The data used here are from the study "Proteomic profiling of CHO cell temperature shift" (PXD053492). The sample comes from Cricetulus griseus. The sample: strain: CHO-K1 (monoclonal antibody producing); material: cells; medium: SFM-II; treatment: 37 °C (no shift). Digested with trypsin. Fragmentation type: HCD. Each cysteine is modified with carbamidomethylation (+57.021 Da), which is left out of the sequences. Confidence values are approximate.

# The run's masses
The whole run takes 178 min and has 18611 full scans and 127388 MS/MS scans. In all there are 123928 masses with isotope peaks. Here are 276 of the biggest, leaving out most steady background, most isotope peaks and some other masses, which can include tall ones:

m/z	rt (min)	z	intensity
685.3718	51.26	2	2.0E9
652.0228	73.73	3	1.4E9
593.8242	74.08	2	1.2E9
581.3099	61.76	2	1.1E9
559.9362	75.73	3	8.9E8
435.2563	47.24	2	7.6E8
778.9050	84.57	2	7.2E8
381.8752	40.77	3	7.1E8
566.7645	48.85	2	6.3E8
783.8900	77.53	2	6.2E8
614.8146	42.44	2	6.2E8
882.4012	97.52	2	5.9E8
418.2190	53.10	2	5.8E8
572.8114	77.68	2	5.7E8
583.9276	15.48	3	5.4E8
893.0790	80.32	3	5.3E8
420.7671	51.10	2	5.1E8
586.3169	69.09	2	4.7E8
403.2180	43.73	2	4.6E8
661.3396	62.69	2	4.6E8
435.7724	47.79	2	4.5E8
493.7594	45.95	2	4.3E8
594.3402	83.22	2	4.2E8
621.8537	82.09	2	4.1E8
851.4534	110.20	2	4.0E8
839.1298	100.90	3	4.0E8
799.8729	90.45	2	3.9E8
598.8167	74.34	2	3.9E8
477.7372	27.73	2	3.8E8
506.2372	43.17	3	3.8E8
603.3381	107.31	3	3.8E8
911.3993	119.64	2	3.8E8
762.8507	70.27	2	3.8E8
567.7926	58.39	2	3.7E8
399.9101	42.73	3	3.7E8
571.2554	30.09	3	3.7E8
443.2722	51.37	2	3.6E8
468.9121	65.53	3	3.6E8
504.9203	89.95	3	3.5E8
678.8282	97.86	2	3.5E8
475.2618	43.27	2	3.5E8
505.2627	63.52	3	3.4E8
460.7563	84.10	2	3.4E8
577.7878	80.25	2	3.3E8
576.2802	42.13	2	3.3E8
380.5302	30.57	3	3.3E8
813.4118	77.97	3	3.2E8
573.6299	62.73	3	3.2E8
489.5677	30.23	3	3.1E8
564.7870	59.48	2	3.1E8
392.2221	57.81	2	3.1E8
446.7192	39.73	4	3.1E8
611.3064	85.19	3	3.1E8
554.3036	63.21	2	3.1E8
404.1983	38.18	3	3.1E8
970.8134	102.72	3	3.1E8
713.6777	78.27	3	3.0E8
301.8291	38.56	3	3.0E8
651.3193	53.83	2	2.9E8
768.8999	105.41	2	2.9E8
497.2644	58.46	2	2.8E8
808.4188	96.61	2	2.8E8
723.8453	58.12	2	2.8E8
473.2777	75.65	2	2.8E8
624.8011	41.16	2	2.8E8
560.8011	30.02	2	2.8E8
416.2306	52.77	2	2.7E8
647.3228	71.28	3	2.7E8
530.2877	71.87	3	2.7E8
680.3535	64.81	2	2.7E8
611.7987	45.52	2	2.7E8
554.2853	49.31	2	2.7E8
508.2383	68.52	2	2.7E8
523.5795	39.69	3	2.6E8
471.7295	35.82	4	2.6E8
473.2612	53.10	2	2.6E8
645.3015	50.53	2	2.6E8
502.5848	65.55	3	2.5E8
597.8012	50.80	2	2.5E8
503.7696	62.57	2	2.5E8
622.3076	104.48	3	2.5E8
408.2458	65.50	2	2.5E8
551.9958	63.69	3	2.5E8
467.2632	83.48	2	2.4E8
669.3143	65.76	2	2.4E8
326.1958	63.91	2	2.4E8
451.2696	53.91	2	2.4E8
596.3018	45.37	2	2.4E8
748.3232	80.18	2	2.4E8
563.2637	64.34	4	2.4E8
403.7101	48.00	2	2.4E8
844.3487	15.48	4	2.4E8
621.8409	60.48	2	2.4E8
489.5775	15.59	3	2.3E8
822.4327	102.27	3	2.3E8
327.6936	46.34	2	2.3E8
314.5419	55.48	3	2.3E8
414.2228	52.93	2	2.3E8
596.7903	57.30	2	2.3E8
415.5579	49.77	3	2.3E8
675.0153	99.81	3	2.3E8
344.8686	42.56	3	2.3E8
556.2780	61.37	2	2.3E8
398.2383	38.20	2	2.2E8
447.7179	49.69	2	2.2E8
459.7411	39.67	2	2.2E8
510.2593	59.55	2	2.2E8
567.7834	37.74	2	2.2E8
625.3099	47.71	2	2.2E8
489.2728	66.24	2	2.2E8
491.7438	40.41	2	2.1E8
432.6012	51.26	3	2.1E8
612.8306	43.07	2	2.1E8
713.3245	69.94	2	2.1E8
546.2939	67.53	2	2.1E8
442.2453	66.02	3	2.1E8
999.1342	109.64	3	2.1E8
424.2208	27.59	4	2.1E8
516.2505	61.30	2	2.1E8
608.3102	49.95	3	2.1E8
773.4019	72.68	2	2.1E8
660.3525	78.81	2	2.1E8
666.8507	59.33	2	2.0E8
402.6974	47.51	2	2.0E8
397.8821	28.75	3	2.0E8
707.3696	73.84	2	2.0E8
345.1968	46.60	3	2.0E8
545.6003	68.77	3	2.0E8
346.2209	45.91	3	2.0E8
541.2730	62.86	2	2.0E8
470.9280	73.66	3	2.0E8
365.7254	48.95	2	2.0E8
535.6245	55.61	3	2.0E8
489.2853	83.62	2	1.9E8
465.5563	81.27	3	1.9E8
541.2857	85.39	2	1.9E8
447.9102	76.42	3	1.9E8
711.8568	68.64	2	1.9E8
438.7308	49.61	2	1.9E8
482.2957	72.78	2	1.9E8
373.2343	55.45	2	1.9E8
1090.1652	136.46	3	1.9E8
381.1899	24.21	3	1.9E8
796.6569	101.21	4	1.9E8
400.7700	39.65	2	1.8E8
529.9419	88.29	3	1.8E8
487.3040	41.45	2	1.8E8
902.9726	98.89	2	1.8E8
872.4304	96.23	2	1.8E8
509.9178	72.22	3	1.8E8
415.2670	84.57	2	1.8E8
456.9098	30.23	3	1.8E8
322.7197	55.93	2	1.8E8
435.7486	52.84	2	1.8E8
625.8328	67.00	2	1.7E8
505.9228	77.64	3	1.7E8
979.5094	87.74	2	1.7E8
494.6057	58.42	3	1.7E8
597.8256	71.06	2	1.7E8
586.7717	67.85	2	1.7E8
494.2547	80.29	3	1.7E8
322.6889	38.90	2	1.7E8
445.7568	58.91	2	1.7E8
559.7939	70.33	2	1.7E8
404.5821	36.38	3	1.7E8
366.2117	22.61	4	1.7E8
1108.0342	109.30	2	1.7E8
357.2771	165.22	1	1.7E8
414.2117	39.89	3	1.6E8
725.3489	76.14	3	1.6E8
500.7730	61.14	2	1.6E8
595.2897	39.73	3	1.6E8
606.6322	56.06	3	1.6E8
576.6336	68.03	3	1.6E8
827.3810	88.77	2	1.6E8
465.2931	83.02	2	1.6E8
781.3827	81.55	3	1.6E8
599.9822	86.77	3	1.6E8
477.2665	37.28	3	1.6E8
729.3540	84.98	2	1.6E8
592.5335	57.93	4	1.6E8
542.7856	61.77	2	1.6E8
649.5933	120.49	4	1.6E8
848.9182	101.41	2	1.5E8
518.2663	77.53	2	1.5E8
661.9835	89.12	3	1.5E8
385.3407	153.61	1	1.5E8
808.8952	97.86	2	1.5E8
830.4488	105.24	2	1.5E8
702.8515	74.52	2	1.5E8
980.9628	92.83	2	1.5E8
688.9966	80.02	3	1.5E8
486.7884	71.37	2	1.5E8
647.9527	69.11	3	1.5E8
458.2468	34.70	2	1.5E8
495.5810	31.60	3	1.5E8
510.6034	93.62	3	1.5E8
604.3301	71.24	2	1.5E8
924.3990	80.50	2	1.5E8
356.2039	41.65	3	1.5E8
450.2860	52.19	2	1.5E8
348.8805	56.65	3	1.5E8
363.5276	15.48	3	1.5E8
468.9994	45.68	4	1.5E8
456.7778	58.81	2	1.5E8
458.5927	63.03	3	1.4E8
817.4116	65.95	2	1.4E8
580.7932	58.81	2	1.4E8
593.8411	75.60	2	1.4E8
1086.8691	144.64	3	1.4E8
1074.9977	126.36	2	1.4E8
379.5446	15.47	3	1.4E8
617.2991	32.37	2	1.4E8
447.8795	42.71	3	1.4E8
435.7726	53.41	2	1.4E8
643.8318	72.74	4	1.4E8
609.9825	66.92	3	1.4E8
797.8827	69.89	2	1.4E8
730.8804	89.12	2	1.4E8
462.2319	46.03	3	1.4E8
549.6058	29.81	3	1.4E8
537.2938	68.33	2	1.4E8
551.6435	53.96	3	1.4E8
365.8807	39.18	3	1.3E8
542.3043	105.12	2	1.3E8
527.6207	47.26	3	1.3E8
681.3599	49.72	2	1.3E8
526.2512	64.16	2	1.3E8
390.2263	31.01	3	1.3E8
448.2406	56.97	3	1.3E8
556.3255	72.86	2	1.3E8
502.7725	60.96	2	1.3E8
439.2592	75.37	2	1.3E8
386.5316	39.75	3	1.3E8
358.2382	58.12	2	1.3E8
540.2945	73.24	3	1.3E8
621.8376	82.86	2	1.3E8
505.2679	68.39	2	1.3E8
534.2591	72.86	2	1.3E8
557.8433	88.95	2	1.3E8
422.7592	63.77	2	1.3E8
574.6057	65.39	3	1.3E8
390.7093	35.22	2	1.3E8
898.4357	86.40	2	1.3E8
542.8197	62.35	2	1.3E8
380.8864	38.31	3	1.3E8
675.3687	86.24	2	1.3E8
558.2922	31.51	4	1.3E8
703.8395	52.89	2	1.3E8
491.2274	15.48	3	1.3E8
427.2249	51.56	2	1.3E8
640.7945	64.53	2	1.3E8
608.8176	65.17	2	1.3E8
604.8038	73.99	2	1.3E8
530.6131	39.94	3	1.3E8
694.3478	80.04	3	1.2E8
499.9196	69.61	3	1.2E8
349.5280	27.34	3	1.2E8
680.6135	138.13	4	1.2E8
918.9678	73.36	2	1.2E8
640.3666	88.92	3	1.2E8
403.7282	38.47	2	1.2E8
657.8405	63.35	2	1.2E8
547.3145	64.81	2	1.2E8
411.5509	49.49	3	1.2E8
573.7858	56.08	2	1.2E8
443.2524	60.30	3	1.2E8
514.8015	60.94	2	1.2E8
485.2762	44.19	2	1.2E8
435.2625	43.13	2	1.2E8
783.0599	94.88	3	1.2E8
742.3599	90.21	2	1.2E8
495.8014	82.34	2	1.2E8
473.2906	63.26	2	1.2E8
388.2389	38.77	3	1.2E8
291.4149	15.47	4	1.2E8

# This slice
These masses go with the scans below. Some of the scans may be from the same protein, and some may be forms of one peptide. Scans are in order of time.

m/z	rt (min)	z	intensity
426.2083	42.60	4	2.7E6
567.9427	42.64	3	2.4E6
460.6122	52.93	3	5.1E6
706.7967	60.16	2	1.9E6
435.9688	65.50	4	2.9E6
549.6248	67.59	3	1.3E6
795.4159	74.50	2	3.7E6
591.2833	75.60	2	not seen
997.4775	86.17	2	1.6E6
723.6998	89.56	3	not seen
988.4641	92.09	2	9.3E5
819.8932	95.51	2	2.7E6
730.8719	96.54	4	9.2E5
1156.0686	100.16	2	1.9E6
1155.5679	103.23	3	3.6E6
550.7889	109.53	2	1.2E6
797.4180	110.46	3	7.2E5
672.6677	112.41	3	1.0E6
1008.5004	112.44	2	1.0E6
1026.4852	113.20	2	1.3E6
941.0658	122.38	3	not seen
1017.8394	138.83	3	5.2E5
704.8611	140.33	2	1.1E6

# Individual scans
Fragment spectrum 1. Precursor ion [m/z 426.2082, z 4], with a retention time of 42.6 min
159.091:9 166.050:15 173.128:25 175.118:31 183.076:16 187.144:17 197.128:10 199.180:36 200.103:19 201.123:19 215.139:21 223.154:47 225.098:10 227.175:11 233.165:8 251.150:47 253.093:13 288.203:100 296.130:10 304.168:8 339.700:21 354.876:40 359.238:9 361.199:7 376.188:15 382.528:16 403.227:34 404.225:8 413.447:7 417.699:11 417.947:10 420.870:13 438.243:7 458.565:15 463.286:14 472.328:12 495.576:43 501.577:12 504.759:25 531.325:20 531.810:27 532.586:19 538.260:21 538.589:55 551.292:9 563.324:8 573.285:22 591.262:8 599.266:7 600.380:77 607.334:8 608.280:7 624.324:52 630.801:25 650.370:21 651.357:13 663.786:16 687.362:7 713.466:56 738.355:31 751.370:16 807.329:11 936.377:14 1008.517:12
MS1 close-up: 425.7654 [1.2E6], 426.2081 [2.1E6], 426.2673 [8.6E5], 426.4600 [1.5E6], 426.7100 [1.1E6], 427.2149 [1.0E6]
Peptide call: AQEIDHSNEFKDLR, probability 0.99
Protein: Isovaleryl-CoA dehydrogenase, mitochondrial (Ivd, G3ICJ8)
Fragment annotation: 175.12 [y1] | 288.20 [y2] | 403.23 [y3] | 531.33 [y4] | 339.70 [y5++] | 404.23 [y6++] | 1008.52 [y8] | 504.76 [y8++] | 573.29 [y9++] | 382.53 [y9+++] | 630.80 [y10++] | 420.87 [y10+++] | 458.57 [y11+++] | 501.58 [y12+++] | 200.10 [b2] | 183.08 [b2-NH3]

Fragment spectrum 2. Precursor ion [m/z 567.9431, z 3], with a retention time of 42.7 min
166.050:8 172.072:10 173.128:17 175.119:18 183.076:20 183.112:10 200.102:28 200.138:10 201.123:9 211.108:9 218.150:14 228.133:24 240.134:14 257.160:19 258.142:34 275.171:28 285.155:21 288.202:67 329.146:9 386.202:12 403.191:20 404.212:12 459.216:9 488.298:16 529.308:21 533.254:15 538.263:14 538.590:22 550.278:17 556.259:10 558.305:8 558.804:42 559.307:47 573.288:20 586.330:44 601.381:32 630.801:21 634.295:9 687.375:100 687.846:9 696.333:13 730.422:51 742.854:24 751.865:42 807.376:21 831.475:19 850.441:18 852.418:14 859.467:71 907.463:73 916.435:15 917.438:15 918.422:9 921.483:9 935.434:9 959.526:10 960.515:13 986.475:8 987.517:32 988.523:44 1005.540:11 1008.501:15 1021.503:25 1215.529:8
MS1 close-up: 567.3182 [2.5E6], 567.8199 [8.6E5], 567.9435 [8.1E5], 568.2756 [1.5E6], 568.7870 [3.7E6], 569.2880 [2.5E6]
Same neutral mass as scan 1, in a different charge state and at about the same time. Recurring here: that scan's b2, y1, y2, y8, y9++ and y10++.
Peptide call: AQEIDHSNEFKDLR, probability 0.99
Protein: Isovaleryl-CoA dehydrogenase, mitochondrial (Ivd, G3ICJ8)
Fragment annotation: 175.12 [y1] | 288.20 [y2] | 921.48 [y7] | 1008.50 [y8] | 573.29 [y9++] | 630.80 [y10++] | 751.87 [y12++] | 200.10 [b2] | 329.15 [b3] | 386.20 [y3-NH3] | 257.16 [y4-H2O++] | 742.85 [y12-H2O++] | 807.38 [y13-NH3++] | 183.08 [b2-NH3]
Likely co-fragmented peptide: RAFLIEEQK/2 at m/z 567.32, with 275.17 [y2] | 404.21 [y3] | 488.30 [b4] | 533.25 [y4] | 601.38 [b5] | 730.42 [b6] | 859.47 [b7] | 987.52 [b8]

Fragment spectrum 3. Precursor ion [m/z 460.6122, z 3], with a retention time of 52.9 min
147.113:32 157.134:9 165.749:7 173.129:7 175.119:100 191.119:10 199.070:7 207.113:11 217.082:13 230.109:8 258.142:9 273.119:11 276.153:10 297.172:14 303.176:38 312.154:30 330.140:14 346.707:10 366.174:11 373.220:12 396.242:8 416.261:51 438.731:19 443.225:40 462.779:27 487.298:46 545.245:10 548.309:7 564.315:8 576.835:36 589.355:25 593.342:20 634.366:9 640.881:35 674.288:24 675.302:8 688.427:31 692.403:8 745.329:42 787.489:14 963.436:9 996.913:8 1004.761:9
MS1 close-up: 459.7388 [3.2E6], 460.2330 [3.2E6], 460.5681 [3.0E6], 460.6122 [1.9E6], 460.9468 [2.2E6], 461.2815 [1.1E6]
Peptide call: VKVEHVVSILEK, probability 0.99
Protein: UDP-glucose:glycoprotein glucosyltransferase 1 (Uggt1, A0A9J7EYJ7)
Fragment annotation: 147.11 [y1] | 276.15 [y2] | 589.36 [y5] | 688.43 [y6] | 787.49 [y7] | 462.78 [y8++] | 576.84 [y10++] | 640.88 [y11++] | 593.34 [b5] | 297.17 [b5++] | 692.40 [b6] | 346.71 [b6++] | 396.24 [b7++] | 258.14 [y2-H2O] | 487.30 [b9-H2O++] | 366.17 [internal VEH]
Likely co-fragmented peptide: MRGEAEAFAIGAR/3 at m/z 460.23, with 175.12 [y1] | 303.18 [y3] | 416.26 [y4] | 545.25 [b5] | 634.37 [y6] | 674.29 [b6] | 745.33 [b7] | 963.44 [b9]

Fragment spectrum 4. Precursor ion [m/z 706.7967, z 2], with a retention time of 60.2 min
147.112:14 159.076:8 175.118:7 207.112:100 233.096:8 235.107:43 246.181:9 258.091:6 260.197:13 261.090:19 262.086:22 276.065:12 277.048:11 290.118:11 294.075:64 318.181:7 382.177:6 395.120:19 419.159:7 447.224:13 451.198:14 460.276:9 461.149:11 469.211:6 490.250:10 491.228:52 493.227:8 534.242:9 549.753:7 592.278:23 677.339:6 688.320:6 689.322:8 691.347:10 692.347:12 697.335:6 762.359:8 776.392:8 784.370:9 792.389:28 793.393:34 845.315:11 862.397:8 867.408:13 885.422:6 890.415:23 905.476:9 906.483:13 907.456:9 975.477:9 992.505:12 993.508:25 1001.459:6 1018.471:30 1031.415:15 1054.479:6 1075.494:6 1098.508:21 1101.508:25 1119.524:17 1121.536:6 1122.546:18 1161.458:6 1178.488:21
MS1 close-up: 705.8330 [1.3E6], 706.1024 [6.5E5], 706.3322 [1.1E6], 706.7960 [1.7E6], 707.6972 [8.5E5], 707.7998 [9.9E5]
Peptide call: SFFSVHGQQTCD, probability 0.99
Protein: UDP-glucose:glycoprotein glucosyltransferase 1 (Uggt1, A0A9J7EYJ7)
Fragment annotation: 294.08 [y2] | 395.12 [y3] | 845.32 [y7] | 1031.42 [y9] | 1178.49 [y10] | 235.11 [b2] | 382.18 [b3] | 469.21 [b4] | 762.36 [b7] | 890.42 [b8] | 1018.47 [b9] | 1119.52 [b10] | 276.07 [y2-H2O] | 1161.46 [y10-NH3] | 451.20 [b4-H2O] | 1001.46 [b9-NH3] | 1101.51 [b10-H2O] | 207.11 [a2] | 262.09 [internal TC]

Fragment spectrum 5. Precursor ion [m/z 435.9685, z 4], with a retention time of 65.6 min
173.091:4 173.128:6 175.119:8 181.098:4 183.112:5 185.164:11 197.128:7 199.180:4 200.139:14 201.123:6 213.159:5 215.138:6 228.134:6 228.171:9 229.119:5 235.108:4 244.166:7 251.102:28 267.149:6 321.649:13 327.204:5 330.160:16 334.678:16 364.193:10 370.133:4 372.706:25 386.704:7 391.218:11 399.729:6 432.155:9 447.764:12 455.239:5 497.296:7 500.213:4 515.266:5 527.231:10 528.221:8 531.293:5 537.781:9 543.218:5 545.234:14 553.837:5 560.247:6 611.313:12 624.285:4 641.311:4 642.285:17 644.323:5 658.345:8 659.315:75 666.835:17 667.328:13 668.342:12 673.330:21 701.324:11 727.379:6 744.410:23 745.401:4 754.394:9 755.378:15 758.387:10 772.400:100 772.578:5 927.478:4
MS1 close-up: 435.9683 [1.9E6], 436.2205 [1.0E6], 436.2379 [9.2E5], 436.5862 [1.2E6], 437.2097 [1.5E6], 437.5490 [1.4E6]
Peptide call: IDYQFFEDKHSAIK, probability 0.90
Protein: UDP-glucose:glycoprotein glucosyltransferase 1 (Uggt1, A0A9J7EYJ7)
Fragment annotation: 399.73 [y7++] | 927.48 [y8] | 537.78 [y9++] | 611.31 [y10++] | 229.12 [b2] | 391.22 [y7-NH3++] | 455.24 [y8-H2O++] | 666.84 [y11-NH3++] | 201.12 [a2] | 364.19 [a3]

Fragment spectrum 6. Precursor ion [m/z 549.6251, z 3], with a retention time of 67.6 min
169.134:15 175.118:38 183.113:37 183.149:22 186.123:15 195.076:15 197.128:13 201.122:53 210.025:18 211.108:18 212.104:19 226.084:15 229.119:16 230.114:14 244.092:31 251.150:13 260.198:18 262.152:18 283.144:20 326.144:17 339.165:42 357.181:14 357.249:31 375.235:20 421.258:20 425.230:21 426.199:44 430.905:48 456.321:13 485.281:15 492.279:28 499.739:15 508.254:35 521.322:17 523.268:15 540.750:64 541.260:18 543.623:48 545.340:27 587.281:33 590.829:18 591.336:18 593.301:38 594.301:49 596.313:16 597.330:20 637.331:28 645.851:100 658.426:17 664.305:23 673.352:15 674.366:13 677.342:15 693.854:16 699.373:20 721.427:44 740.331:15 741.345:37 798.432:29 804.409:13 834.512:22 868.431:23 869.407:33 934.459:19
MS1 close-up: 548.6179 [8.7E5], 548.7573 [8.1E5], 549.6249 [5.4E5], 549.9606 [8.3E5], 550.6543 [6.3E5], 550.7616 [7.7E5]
Peptide call: QDLPNNMIHQVPIK, probability 0.99
Protein: UDP-glucose:glycoprotein glucosyltransferase 1 (Uggt1, A0A9J7EYJ7)
Fragment annotation: 260.20 [y2] | 357.25 [y3] | 456.32 [y4] | 721.43 [y6] | 834.51 [y7] | 597.33 [y10++] | 645.85 [y11++] | 430.91 [y11+++] | 244.09 [b2] | 357.18 [b3] | 637.33 [y11-NH3++] | 226.08 [b2-H2O] | 339.17 [b3-H2O] | 664.31 [b6-H2O] | 587.28 [b10-H2O++] | 543.62 [precursor-H2O+++] | 326.14 [internal PNN]

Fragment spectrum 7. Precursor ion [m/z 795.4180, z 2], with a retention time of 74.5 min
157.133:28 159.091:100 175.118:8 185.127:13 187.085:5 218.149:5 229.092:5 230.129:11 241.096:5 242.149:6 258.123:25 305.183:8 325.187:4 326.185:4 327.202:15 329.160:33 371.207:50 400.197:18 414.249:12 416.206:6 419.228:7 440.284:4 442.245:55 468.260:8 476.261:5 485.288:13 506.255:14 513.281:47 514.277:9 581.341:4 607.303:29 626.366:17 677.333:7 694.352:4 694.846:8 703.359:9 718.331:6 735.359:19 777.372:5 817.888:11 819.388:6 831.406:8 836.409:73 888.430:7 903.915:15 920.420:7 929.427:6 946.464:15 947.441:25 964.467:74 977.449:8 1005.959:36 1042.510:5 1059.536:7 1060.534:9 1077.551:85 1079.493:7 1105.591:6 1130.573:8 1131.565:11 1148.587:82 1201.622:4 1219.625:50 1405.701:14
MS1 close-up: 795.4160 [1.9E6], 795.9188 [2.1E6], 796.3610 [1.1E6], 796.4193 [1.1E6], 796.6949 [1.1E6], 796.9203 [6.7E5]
Peptide call: AIWAALQTQTSNSAK, probability 0.99
Protein: UDP-glucose:glycoprotein glucosyltransferase 1 (Uggt1, A0A9J7EYJ7)
Fragment annotation: 218.15 [y2] | 305.18 [y3] | 419.23 [y4] | 506.26 [y5] | 607.30 [y6] | 735.36 [y7] | 836.41 [y8] | 964.47 [y9] | 1077.55 [y10] | 1148.59 [y11] | 1219.63 [y12] | 1405.70 [y13] | 703.36 [y13++] | 185.13 [b2] | 371.21 [b3] | 442.25 [b4] | 513.28 [b5] | 626.37 [b6] | 718.33 [y7-NH3] | 819.39 [y8-NH3] | 946.46 [y9-H2O] | 947.44 [y9-NH3] | 1059.54 [y10-H2O] | 1060.53 [y10-NH3] | 1130.57 [y11-H2O] | 1131.57 [y11-NH3] | 1201.62 [y12-H2O] | 694.35 [y13-H2O++] | 694.85 [y13-NH3++] | 157.13 [a2] | 414.25 [a4] | 485.29 [a5] | 230.13 [internal WA-CO] | 242.15 [internal LQ] | 258.12 [internal WA] | 329.16 [internal WAA] | 159.09 [immonium W]

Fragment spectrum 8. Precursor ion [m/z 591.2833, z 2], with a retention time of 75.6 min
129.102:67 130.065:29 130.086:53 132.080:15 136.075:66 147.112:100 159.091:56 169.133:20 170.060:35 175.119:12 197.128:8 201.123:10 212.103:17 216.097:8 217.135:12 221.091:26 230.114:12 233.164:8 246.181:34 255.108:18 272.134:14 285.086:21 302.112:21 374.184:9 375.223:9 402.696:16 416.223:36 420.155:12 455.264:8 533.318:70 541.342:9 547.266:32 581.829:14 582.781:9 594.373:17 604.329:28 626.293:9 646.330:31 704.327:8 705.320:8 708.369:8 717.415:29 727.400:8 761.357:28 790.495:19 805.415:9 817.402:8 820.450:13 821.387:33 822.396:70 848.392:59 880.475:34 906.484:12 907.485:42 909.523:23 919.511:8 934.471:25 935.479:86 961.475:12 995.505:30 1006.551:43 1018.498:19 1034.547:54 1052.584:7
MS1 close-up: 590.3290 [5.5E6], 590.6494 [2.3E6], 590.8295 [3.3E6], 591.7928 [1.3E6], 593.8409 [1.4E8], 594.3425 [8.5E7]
Peptide call: YGLSDVMPSGR, probability 0.99
Protein: Pumilio homolog 1 (Pum1, A0A9J7FAF3)
Fragment annotation: 175.12 [y1] | 416.22 [y4] | 547.27 [y5] | 646.33 [y6] | 761.36 [y7] | 848.39 [y8] | 961.48 [y9] | 1018.50 [y10] | 221.09 [b2] | 582.78 [precursor-NH3++] | 136.08 [immonium Y]
Likely co-fragmented peptide: WDYLTQVEK/2 at m/z 591.29, with 147.11 [y1] | 302.11 [b2] | 375.22 [y3] | 604.33 [y5] | 717.42 [y6] | 880.48 [y7] | 995.51 [y8]

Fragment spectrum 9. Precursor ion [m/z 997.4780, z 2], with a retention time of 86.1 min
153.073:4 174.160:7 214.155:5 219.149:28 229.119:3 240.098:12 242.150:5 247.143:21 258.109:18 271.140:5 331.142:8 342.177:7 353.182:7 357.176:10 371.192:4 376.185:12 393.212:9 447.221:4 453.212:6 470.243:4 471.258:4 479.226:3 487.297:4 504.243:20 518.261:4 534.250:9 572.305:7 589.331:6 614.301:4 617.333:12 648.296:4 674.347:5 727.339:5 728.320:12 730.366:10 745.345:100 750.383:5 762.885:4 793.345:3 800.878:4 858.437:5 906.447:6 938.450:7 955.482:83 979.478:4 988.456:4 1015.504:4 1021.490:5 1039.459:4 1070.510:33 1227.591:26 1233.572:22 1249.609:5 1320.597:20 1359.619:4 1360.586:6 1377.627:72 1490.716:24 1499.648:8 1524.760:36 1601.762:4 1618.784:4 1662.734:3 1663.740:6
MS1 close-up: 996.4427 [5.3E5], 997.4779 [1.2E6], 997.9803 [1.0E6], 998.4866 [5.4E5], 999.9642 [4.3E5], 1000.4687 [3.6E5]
Peptide call: FVEQLGSYDPLPNSNGEK, probability 0.99
Protein: Small ribosomal subunit protein bS16m (Mrps16, A0A9J7J7N2)
Fragment annotation: 447.22 [y4] | 534.25 [y5] | 648.30 [y6] | 745.35 [y7] | 858.44 [y8] | 955.48 [y9] | 1070.51 [y10] | 1233.57 [y11] | 1320.60 [y12] | 1377.63 [y13] | 1490.72 [y14] | 1618.78 [y15] | 247.14 [b2] | 376.19 [b3] | 504.24 [b4] | 617.33 [b5] | 674.35 [b6] | 1039.46 [b9] | 1249.61 [b11] | 727.34 [y7-H2O] | 728.32 [y7-NH3] | 938.45 [y9-NH3] | 1359.62 [y13-H2O] | 1360.59 [y13-NH3] | 1601.76 [y15-NH3] | 800.88 [y15-H2O++] | 906.45 [b8-H2O] | 219.15 [a2] | 589.33 [a5] | 988.46 [precursor-H2O++] | 214.16 [internal QL-CO] | 229.12 [internal VE] | 240.10 [internal EQ-H2O] | 242.15 [internal QL] | 258.11 [internal EQ] | 353.18 [internal EQL-H2O] | 357.18 [internal VEQ] | 371.19 [internal EQL]

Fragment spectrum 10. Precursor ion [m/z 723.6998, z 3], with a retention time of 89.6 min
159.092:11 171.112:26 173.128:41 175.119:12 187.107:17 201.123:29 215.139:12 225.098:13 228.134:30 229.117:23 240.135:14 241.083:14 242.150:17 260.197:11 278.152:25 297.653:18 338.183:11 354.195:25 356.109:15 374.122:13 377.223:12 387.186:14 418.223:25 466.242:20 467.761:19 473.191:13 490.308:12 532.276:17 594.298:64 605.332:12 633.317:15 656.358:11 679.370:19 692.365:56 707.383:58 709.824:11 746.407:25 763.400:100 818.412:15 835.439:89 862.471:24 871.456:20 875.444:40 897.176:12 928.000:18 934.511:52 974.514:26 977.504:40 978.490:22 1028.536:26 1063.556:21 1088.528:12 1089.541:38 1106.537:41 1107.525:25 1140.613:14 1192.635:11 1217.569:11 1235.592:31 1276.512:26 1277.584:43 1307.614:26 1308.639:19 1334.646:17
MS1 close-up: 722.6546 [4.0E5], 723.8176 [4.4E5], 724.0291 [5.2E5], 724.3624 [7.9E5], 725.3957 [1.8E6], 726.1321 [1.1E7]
Peptide call: SHIQQLQVEEDVASDLVMK, probability 0.99
Protein: UDP-glucose:glycoprotein glucosyltransferase 1 (Uggt1, A0A9J7EYJ7)
Fragment annotation: 278.15 [y2] | 377.22 [y3] | 490.31 [y4] | 605.33 [y5] | 692.37 [y6] | 763.40 [y7] | 862.47 [y8] | 977.50 [y9] | 1106.54 [y10] | 1235.59 [y11] | 1334.65 [y12] | 225.10 [b2] | 338.18 [b3] | 466.24 [b4] | 594.30 [b5] | 297.65 [b5++] | 707.38 [b6] | 354.20 [b6++] | 835.44 [b7] | 418.22 [b7++] | 934.51 [b8] | 467.76 [b8++] | 1063.56 [b9] | 532.28 [b9++] | 1307.61 [b11] | 1088.53 [y10-H2O] | 1217.57 [y11-H2O] | 818.41 [b7-NH3] | 201.12 [internal VE-CO] | 229.12 [internal VE] | 242.15 [internal IQ] | 356.11 [internal EED-H2O] | 374.12 [internal EED] | 387.19 [internal ASDL] | 473.19 [internal VEED]
Likely co-fragmented peptide: VAGMDVELTVEER/2 at m/z 724.35, with 171.11 [b2] | 175.12 [y1] | 228.13 [b3] | 633.32 [y5] | 746.41 [y6] | 875.44 [y7] | 974.51 [y8] | 1089.54 [y9]

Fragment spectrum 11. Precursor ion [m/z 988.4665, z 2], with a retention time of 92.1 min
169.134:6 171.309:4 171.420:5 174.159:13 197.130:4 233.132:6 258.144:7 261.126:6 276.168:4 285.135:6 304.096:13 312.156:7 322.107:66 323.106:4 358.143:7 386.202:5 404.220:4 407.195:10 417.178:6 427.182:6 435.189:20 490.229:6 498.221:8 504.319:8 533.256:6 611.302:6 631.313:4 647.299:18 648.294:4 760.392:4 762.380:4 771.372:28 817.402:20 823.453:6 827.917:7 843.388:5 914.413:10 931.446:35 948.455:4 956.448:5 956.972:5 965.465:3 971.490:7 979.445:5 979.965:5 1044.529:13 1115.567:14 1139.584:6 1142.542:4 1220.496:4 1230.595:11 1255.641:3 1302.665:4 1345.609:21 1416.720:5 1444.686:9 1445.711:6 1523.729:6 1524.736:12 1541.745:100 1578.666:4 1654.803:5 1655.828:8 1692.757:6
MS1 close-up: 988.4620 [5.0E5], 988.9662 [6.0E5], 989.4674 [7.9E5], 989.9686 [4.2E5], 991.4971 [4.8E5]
Peptide call: SSM[+15.9949]LPVDDAINGLNEEQK, probability 0.99
Protein: Isovaleryl-CoA dehydrogenase, mitochondrial (Ivd, G3ICJ8)
Fragment annotation: 533.26 [y4] | 647.30 [y5] | 760.39 [y6] | 817.40 [y7] | 931.45 [y8] | 1044.53 [y9] | 1115.57 [y10] | 1230.60 [y11] | 1345.61 [y12] | 1444.69 [y13] | 1541.75 [y14] | 771.37 [y14++] | 827.92 [y15++] | 322.11 [b3] | 435.19 [b4] | 631.31 [b6] | 258.14 [y2-NH3] | 386.20 [y3-H2O] | 914.41 [y8-NH3] | 1523.73 [y14-H2O] | 304.10 [b3-H2O] | 417.18 [b4-H2O] | 407.20 [a4] | 979.97 [precursor-NH3++] | 169.13 [internal PV-CO] | 197.13 [internal PV] | 233.13 [internal M[+15.9949]L-CO] | 261.13 [internal M[+15.9949]L] | 312.16 [internal PVD] | 427.18 [internal PVDD] | 498.22 [internal PVDDA] | 611.30 [internal PVDDAI] | 1524.74 [y14-H2O 13C]

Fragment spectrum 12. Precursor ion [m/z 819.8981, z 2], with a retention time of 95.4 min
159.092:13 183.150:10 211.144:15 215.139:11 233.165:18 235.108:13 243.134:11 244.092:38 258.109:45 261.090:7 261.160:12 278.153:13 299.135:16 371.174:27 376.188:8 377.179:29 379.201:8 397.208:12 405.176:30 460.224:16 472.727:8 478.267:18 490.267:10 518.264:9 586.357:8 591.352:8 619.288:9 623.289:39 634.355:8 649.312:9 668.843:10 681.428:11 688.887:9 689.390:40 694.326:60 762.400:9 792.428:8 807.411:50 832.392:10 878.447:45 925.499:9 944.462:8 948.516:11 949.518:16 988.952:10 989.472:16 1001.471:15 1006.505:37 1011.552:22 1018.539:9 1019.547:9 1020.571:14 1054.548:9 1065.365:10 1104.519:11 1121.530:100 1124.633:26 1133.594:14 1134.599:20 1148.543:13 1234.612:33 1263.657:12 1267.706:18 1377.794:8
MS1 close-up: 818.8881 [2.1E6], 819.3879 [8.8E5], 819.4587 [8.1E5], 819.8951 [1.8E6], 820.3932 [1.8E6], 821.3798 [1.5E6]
Peptide call: AADFIDQALAYNNGR, probability 0.99
Protein: Dual specificity protein phosphatase (Dusp3, A0A8C2M4X6)
Fragment annotation: 460.22 [y4] | 623.29 [y5] | 694.33 [y6] | 807.41 [y7] | 878.45 [y8] | 1006.51 [y9] | 1121.53 [y10] | 1234.61 [y11] | 258.11 [b3] | 405.18 [b4] | 518.26 [b5] | 832.39 [b8] | 989.47 [y9-NH3] | 377.18 [a4] | 490.27 [a5] | 233.17 [internal FI-CO] | 235.11 [internal AY] | 244.09 [internal DQ] | 261.16 [internal FI] | 376.19 [internal DFI]

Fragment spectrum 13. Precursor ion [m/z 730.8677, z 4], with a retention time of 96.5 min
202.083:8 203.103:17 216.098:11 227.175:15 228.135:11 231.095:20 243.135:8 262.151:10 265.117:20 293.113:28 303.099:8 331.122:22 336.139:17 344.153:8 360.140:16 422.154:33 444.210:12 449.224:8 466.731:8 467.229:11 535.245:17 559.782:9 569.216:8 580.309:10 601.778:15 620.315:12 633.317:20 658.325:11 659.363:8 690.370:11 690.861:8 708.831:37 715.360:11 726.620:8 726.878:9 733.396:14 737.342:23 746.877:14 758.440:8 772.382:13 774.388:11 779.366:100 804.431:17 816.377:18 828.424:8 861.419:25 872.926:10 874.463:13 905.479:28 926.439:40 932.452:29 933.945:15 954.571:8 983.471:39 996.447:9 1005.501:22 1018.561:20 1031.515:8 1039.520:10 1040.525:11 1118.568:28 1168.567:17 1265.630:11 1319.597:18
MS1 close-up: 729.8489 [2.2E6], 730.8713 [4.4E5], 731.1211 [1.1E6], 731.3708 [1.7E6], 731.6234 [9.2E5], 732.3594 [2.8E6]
Peptide call: TEEVKQEKDDIINIFSVASGHLYER, probability 0.99
Protein: UDP-glucose:glycoprotein glucosyltransferase 1 (Uggt1, A0A9J7EYJ7)
Fragment annotation: 467.23 [y3] | 580.31 [y4] | 774.39 [y6] | 861.42 [y7] | 932.45 [y8] | 466.73 [y8++] | 1031.52 [y9] | 1118.57 [y10] | 559.78 [y10++] | 1265.63 [y11] | 633.32 [y11++] | 746.88 [y13++] | 231.10 [b2] | 360.14 [b3] | 715.36 [b6] | 601.78 [b10++] | 658.33 [b11++] | 828.42 [b14++] | 203.10 [a2] | 726.62 [precursor-NH3++++] | 216.10 [internal ASG]
Likely co-fragmented peptide: YEELFPAFSDSR/2 at m/z 730.83, with 262.15 [y2] | 293.11 [b2] | 422.15 [b3] | 779.37 [y7] | 926.44 [y8] | 1039.52 [y9] | 1168.57 [y10]

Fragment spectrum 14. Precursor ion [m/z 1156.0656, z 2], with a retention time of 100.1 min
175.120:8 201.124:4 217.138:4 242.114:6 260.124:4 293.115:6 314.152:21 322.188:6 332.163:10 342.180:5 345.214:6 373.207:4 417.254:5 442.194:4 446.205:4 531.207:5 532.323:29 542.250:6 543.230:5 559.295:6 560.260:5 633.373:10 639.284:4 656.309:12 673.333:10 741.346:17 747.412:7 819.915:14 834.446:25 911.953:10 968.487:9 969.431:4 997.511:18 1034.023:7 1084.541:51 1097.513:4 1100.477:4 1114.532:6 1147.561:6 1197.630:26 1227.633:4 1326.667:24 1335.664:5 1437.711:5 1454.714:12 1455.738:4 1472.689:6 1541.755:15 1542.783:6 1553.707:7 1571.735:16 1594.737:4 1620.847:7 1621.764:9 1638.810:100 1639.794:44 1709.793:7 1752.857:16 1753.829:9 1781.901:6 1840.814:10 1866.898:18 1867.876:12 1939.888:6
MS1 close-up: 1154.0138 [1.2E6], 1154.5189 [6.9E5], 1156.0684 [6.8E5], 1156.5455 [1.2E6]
Peptide call: ISMINNPSQEISYSNTPIFR, probability 0.99
Protein: UDP-glucose:glycoprotein glucosyltransferase 1 (Uggt1, A0A9J7EYJ7)
Fragment annotation: 175.12 [y1] | 322.19 [y2] | 532.32 [y4] | 633.37 [y5] | 747.41 [y6] | 834.45 [y7] | 997.51 [y8] | 1084.54 [y9] | 1197.63 [y10] | 1326.67 [y11] | 1454.71 [y12] | 1541.76 [y13] | 1638.81 [y14] | 819.92 [y14++] | 1752.86 [y15] | 1866.90 [y16] | 201.12 [b2] | 332.16 [b3] | 559.30 [b5] | 673.33 [b6] | 1114.53 [b10] | 1437.71 [y12-NH3] | 1621.76 [y14-NH3] | 314.15 [b3-H2O] | 656.31 [b6-NH3] | 1147.56 [precursor-NH3++] | 342.18 [internal INN] | 442.19 [internal PSQE] | 446.21 [internal SMIN]

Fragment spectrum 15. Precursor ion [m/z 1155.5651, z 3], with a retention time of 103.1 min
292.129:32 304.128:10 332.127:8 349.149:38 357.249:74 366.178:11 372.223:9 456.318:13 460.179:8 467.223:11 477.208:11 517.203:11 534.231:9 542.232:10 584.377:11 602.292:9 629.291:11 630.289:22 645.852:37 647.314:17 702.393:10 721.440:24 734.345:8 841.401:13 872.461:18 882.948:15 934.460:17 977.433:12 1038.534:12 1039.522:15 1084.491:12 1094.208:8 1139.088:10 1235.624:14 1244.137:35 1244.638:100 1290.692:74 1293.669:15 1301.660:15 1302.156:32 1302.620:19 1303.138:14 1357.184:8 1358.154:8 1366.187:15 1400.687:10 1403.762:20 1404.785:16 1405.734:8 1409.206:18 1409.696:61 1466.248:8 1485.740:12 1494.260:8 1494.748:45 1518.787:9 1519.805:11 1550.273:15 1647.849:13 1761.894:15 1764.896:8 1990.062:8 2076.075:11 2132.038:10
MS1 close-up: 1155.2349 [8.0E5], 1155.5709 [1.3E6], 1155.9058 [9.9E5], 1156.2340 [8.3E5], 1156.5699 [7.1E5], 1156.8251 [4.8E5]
Peptide call: GQYQGLSQDPN[+0.9840]SLSNLDQDLPNNMIHQVPIK, probability 0.40 / GQYQGLSQDPNSLSNLDQDLPNNMIHQVPIK at M+1, probability 0.40 / GQYQGLSQDPNSLSN[+0.9840]LDQDLPNNMIHQVPIK, probability 0.05 / something unlisted, probability 0.15
Protein: UDP-glucose:glycoprotein glucosyltransferase 1 (Uggt1, A0A9J7EYJ7)
Fragment annotation (top candidate): 357.25 [y3] | 456.32 [y4] | 584.38 [y5] | 721.44 [y6] | 1290.69 [y11] | 645.85 [y11++] | 1403.76 [y12] | 702.39 [y12++] | 1518.79 [y13] | 1761.89 [y15] | 2076.08 [y18] | 1038.53 [y18++] | 1244.64 [y22++] | 1302.16 [y23++] | 1366.19 [y24++] | 1409.70 [y25++] | 1466.25 [y26++] | 1494.75 [y27++] | 1039.52 [y28+++] | 349.15 [b3] | 477.21 [b4] | 534.23 [b5] | 647.31 [b6] | 734.35 [b7] | 977.43 [b9] | 872.46 [y15-H2O++] | 1235.62 [y22-H2O++] | 1357.18 [y24-H2O++] | 1400.69 [y25-H2O++] | 1485.74 [y27-H2O++] | 1550.27 [y28-NH3++] | 332.13 [b3-NH3] | 460.18 [b4-NH3] | 517.20 [b5-NH3] | 630.29 [b6-NH3] | 292.13 [internal QY]

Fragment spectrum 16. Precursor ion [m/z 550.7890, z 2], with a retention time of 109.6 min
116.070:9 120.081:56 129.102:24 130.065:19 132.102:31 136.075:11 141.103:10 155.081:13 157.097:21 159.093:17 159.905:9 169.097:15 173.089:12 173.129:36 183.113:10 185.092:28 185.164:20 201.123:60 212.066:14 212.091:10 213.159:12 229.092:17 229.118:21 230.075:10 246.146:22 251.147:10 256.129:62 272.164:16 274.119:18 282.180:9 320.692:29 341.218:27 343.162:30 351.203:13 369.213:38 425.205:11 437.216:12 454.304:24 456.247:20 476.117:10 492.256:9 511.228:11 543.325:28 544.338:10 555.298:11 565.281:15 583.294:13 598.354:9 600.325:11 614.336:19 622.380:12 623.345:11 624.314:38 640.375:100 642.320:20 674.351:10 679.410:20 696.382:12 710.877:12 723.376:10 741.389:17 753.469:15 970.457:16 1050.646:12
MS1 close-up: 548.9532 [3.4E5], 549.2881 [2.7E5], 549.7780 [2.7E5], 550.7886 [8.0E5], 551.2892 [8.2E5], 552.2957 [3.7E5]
Peptide call: SPAISWVNNL, probability 0.99
Protein: UDP-glucose:glycoprotein glucosyltransferase 1 (Uggt1, A0A9J7EYJ7)
Fragment annotation: 132.10 [y1] | 246.15 [y2] | 185.09 [b2] | 256.13 [b3] | 369.21 [b4] | 456.25 [b5] | 642.32 [b6] | 741.39 [b7] | 229.12 [y2-NH3] | 343.16 [y3-NH3] | 351.20 [b4-H2O] | 624.31 [b6-H2O] | 723.38 [b7-H2O] | 157.10 [a2] | 341.22 [a4] | 282.18 [internal PAI] | 159.09 [immonium W]

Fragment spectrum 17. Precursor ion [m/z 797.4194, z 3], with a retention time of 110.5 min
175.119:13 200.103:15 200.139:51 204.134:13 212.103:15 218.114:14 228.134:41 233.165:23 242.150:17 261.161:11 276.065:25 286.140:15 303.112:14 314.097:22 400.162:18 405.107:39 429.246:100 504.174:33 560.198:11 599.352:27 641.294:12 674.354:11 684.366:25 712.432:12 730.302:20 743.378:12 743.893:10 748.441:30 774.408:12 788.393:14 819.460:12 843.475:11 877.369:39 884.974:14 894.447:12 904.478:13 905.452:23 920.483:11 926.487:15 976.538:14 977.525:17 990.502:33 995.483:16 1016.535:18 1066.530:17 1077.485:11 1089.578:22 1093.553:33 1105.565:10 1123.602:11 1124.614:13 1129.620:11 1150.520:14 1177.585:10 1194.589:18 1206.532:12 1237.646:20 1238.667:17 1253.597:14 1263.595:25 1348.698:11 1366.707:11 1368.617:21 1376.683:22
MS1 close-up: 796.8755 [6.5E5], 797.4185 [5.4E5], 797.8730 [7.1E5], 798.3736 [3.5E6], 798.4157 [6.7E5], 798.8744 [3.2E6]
Peptide call: no peptide assigned

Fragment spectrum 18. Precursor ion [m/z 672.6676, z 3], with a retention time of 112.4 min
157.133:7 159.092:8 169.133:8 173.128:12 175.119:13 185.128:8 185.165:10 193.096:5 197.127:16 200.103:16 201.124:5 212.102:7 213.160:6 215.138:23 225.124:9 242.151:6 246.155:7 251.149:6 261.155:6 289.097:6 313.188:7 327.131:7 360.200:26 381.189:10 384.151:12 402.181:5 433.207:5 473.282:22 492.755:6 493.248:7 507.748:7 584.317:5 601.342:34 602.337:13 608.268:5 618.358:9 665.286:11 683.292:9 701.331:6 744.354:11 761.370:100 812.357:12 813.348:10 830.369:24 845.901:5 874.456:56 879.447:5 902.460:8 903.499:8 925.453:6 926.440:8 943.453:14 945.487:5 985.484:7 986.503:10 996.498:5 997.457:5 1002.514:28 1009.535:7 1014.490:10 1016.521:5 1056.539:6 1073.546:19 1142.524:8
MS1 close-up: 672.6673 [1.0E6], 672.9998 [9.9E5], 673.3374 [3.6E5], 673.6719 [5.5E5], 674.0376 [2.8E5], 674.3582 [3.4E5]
Peptide call: EIGPNDGFLAQLCQLNAR, probability 0.99
Protein: Dual specificity protein phosphatase (Dusp3, A0A8C2M4X6)
Fragment annotation: 175.12 [y1] | 246.16 [y2] | 360.20 [y3] | 473.28 [y4] | 601.34 [y5] | 761.37 [y6] | 381.19 [y6++] | 874.46 [y7] | 1002.51 [y8] | 1073.55 [y9] | 683.29 [b7] | 830.37 [b8] | 943.45 [b9] | 1014.49 [b10] | 584.32 [y5-NH3] | 744.35 [y6-NH3] | 985.48 [y8-NH3] | 225.12 [b2-H2O] | 608.27 [b6-H2O] | 665.29 [b7-H2O] | 812.36 [b8-H2O] | 813.35 [b8-NH3] | 997.46 [b10-NH3] | 215.14 [a2] | 157.13 [internal LA-CO] | 185.13 [internal LA] | 200.10 [internal AQ] | 212.10 [internal PN] | 242.15 [internal QL] | 289.10 [internal CQ] | 313.19 [internal LAQ] | 327.13 [internal PND] | 384.15 [internal GPND] | 402.18 [internal QLC] | 433.21 [internal DGFL]

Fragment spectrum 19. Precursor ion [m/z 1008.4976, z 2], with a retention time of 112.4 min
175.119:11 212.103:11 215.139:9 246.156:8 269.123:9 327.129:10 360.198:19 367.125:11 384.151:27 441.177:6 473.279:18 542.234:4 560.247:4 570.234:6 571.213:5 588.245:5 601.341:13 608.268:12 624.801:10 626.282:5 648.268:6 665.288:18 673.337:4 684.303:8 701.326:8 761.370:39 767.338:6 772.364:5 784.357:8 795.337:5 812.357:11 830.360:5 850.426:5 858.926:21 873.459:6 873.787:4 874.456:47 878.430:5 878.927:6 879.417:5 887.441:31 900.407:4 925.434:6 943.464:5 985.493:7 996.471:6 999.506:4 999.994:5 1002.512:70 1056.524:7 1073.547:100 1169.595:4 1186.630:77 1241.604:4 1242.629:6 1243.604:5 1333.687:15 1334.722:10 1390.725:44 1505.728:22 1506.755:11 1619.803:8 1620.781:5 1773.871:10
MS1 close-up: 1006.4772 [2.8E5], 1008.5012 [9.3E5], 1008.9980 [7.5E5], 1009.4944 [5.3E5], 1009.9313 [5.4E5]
The same neutral mass as scan 18, at another charge and at about the same time. Shared peaks include that scan's y2, y3, y4, y5, y6, y7, y8 and y9.
Peptide call: EIGPNDGFLAQLCQLNAR, probability 0.99
Protein: Dual specificity protein phosphatase (Dusp3, A0A8C2M4X6)
Fragment annotation: 175.12 [y1] | 246.16 [y2] | 360.20 [y3] | 473.28 [y4] | 601.34 [y5] | 761.37 [y6] | 874.46 [y7] | 1002.51 [y8] | 1073.55 [y9] | 1186.63 [y10] | 1333.69 [y11] | 1390.73 [y12] | 1505.73 [y13] | 1619.80 [y14] | 858.93 [y15++] | 1773.87 [y16] | 887.44 [y16++] | 626.28 [b6] | 830.36 [b8] | 943.46 [b9] | 985.49 [y8-NH3] | 1056.52 [y9-NH3] | 1169.60 [y10-NH3] | 850.43 [y15-NH3++] | 878.43 [y16-H2O++] | 878.93 [y16-NH3++] | 608.27 [b6-H2O] | 665.29 [b7-H2O] | 812.36 [b8-H2O] | 925.43 [b9-H2O] | 996.47 [b10-H2O] | 215.14 [a2] | 999.51 [precursor-H2O++] | 999.99 [precursor-NH3++] | 212.10 [internal PN] | 269.12 [internal GPN] | 327.13 [internal PND] | 384.15 [internal GPND]

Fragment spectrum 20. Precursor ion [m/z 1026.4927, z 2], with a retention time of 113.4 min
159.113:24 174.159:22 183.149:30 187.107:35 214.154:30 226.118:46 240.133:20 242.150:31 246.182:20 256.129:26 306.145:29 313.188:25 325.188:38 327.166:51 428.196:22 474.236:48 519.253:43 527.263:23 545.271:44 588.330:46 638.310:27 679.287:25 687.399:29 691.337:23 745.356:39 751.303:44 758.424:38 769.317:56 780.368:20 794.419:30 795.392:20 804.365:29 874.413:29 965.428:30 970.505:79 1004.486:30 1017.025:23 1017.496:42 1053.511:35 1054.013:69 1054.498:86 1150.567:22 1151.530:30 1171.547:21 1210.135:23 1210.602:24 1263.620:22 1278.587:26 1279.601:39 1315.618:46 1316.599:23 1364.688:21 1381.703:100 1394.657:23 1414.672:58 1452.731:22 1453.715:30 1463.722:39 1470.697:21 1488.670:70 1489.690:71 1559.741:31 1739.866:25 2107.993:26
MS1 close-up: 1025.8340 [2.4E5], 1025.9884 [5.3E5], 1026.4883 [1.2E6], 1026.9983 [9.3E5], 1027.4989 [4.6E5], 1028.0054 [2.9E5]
Peptide call: [+42.0106]-AEAPQVVETDPDFEPLPR, probability 0.60 / something unlisted, probability 0.40
Protein: Forkhead box protein O1 (Foxo1, A0A8C2LPH3), if the peptide is right
Fragment annotation: 758.42 [y6] | 970.51 [y8] | 1315.62 [y11] | 1414.67 [y12] | 638.31 [b6] | 1017.50 [precursor-H2O++]

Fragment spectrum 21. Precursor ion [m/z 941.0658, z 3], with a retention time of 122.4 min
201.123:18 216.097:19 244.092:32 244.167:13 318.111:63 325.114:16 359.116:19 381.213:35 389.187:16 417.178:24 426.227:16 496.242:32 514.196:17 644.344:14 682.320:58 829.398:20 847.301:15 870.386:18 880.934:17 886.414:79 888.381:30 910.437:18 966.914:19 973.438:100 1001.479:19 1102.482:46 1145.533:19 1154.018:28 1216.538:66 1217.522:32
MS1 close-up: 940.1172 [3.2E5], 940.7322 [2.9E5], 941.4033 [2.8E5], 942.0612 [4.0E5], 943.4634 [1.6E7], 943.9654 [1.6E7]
Peptide call: ADMVNEDLLSDGTNENESGFWDSFK at M+1, probability 0.90
Protein: UDP-glucose:glycoprotein glucosyltransferase 1 (Uggt1, A0A9J7EYJ7)
Fragment annotation: 381.21 [y3] | 496.24 [y4] | 682.32 [y5] | 829.40 [y6] | 886.41 [y7] | 973.44 [y8] | 1102.48 [y9] | 1216.54 [y10] | 966.91 [y17++] | 318.11 [b3] | 417.18 [b4] | 888.38 [b8] | 1001.48 [b9] | 514.20 [b5-NH3] | 389.19 [a4] | 201.12 [internal LS] | 216.10 [internal TN] | 244.09 [internal NE]

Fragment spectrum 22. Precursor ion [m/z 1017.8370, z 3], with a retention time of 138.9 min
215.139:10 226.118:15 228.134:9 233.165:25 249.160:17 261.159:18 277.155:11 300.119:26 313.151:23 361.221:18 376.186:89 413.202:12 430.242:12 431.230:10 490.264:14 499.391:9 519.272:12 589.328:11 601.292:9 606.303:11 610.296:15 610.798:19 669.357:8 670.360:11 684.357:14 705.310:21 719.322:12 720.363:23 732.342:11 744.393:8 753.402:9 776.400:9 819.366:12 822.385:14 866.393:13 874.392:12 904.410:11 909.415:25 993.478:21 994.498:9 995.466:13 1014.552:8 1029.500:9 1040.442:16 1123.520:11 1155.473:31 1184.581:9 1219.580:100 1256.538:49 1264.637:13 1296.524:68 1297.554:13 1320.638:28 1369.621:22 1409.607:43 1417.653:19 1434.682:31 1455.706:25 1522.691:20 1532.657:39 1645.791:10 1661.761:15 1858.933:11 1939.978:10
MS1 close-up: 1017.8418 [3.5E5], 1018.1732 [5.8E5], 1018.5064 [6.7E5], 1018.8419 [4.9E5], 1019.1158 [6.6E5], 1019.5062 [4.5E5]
Peptide call: FLDMPQSPLFTLNLNTPESWMVESVR, probability 0.99
Protein: UDP-glucose:glycoprotein glucosyltransferase 1 (Uggt1, A0A9J7EYJ7)
Fragment annotation: 361.22 [y3] | 490.26 [y4] | 589.33 [y5] | 720.36 [y6] | 993.48 [y8] | 1219.58 [y10] | 610.30 [y10++] | 1320.64 [y11] | 1434.68 [y12] | 261.16 [b2] | 376.19 [b3] | 732.34 [b6] | 819.37 [b7] | 1029.50 [b9] | 601.29 [y10-H2O++] | 1417.65 [y12-NH3] | 822.39 [y14-H2O++] | 1858.93 [y16-NH3] | 1264.64 [y22-NH3++] | 233.17 [a2] | 313.15 [internal PQS] | 670.36 [internal PQSPLF] | 610.80 [y10++ 13C]
Likely co-fragmented peptide: TPDELYFEEGDIIYITDMSDTSWWK/3 at m/z 1018.78, with 519.27 [y3] | 606.30 [y4] | 719.32 [b6] | 866.39 [b7] | 909.42 [y7] | 1155.47 [y9] | 1296.52 [b11] | 1409.61 [b12] | 1522.69 [b13]

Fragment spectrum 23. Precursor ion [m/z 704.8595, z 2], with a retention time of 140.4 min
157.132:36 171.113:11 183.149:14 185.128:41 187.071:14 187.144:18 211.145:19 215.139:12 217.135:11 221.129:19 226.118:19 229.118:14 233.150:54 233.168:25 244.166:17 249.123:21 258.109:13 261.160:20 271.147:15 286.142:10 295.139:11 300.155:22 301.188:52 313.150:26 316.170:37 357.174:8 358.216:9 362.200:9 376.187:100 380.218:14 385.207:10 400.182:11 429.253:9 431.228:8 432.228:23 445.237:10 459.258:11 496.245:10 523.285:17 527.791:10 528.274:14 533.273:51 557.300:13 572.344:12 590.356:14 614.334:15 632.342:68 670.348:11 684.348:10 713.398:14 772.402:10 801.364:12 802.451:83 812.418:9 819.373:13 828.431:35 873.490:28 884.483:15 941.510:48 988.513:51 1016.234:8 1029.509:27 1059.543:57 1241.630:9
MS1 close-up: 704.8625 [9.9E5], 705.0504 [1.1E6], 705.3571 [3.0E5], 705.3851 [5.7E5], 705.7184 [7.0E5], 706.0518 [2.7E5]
Against scan 22, the neutral mass is about 1642.78 Da lighter. Recurring here: that scan's b2, b3, b7 and b9.
Peptide call: FLDMPQSPLFTL, probability 0.85 / something unlisted, probability 0.15
Protein: UDP-glucose:glycoprotein glucosyltransferase 1 (Uggt1, A0A9J7EYJ7)
Fragment annotation: 233.15 [y2] | 380.22 [y3] | 590.36 [y5] | 261.16 [b2] | 376.19 [b3] | 819.37 [b7] | 1029.51 [b9] | 215.14 [y2-H2O] | 572.34 [y5-H2O] | 884.48 [y8-H2O] | 801.36 [b7-H2O] | 295.14 [internal PQS-H2O] | 313.15 [internal PQS] | 358.22 [internal PLF] | 459.26 [internal PLFT] | 523.29 [internal PQSPL]

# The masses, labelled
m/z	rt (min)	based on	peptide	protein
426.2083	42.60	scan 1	AQEIDHSNEFKDLR	Ivd
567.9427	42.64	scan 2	AQEIDHSNEFKDLR	Ivd
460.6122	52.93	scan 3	VKVEHVVSILEK	Uggt1
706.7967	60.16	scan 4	SFFSVHGQQTCD	Uggt1
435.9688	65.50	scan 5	IDYQFFEDKHSAIK	Uggt1
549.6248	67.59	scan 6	QDLPNNMIHQVPIK	Uggt1
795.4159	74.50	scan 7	AIWAALQTQTSNSAK	Uggt1
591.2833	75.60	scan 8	YGLSDVMPSGR	Pum1
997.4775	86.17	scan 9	FVEQLGSYDPLPNSNGEK	Mrps16
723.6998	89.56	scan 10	SHIQQLQVEEDVASDLVMK	Uggt1
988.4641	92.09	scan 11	SSM[+15.9949]LPVDDAINGLNEEQK	Ivd
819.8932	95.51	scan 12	AADFIDQALAYNNGR	Dusp3
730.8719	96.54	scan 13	TEEVKQEKDDIINIFSVASGHLYER	Uggt1
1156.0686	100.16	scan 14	ISMINNPSQEISYSNTPIFR	Uggt1
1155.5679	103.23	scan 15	GQYQGLSQDPN[+0.9840]SLSNLDQDLPNNMIHQVPIK (modification uncertain)	Uggt1
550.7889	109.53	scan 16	SPAISWVNNL	Uggt1
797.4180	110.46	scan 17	unknown	-
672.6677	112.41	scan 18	EIGPNDGFLAQLCQLNAR	Dusp3
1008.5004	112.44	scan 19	EIGPNDGFLAQLCQLNAR	Dusp3
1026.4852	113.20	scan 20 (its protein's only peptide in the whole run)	[+42.0106]-AEAPQVVETDPDFEPLPR (uncertain)	Foxo1, if the peptide is right (rests on one peptide)
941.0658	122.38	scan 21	ADMVNEDLLSDGTNENESGFWDSFK at M+1	Uggt1
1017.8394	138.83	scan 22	FLDMPQSPLFTLNLNTPESWMVESVR	Uggt1
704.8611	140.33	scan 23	FLDMPQSPLFTL	Uggt1

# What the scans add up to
- Scans 1, 2 and 11: 2 peptides of Isovaleryl-CoA dehydrogenase, mitochondrial (Ivd, G3ICJ8). These scans cover residues 29-46 and 64-77 of its 422 residues.
- Scans 3, 4, 5, 6, 7, 10, 13, 14, 15, 16, 21, 22 and 23: 13 peptides of UDP-glucose:glycoprotein glucosyltransferase 1 (Uggt1, A0A9J7EYJ7). These scans cover residues 159-170, 465-474, 594-605, 803-837, 941-959, 974-987, 1071-1096, 1223-1247, 1255-1279 and 1446-1476 of its 1555 residues.
- Scans 12, 18 and 19: 2 peptides of Dual specificity protein phosphatase (Dusp3, A0A8C2M4X6). These scans cover residues 130-144 and 184-201 of its 210 residues.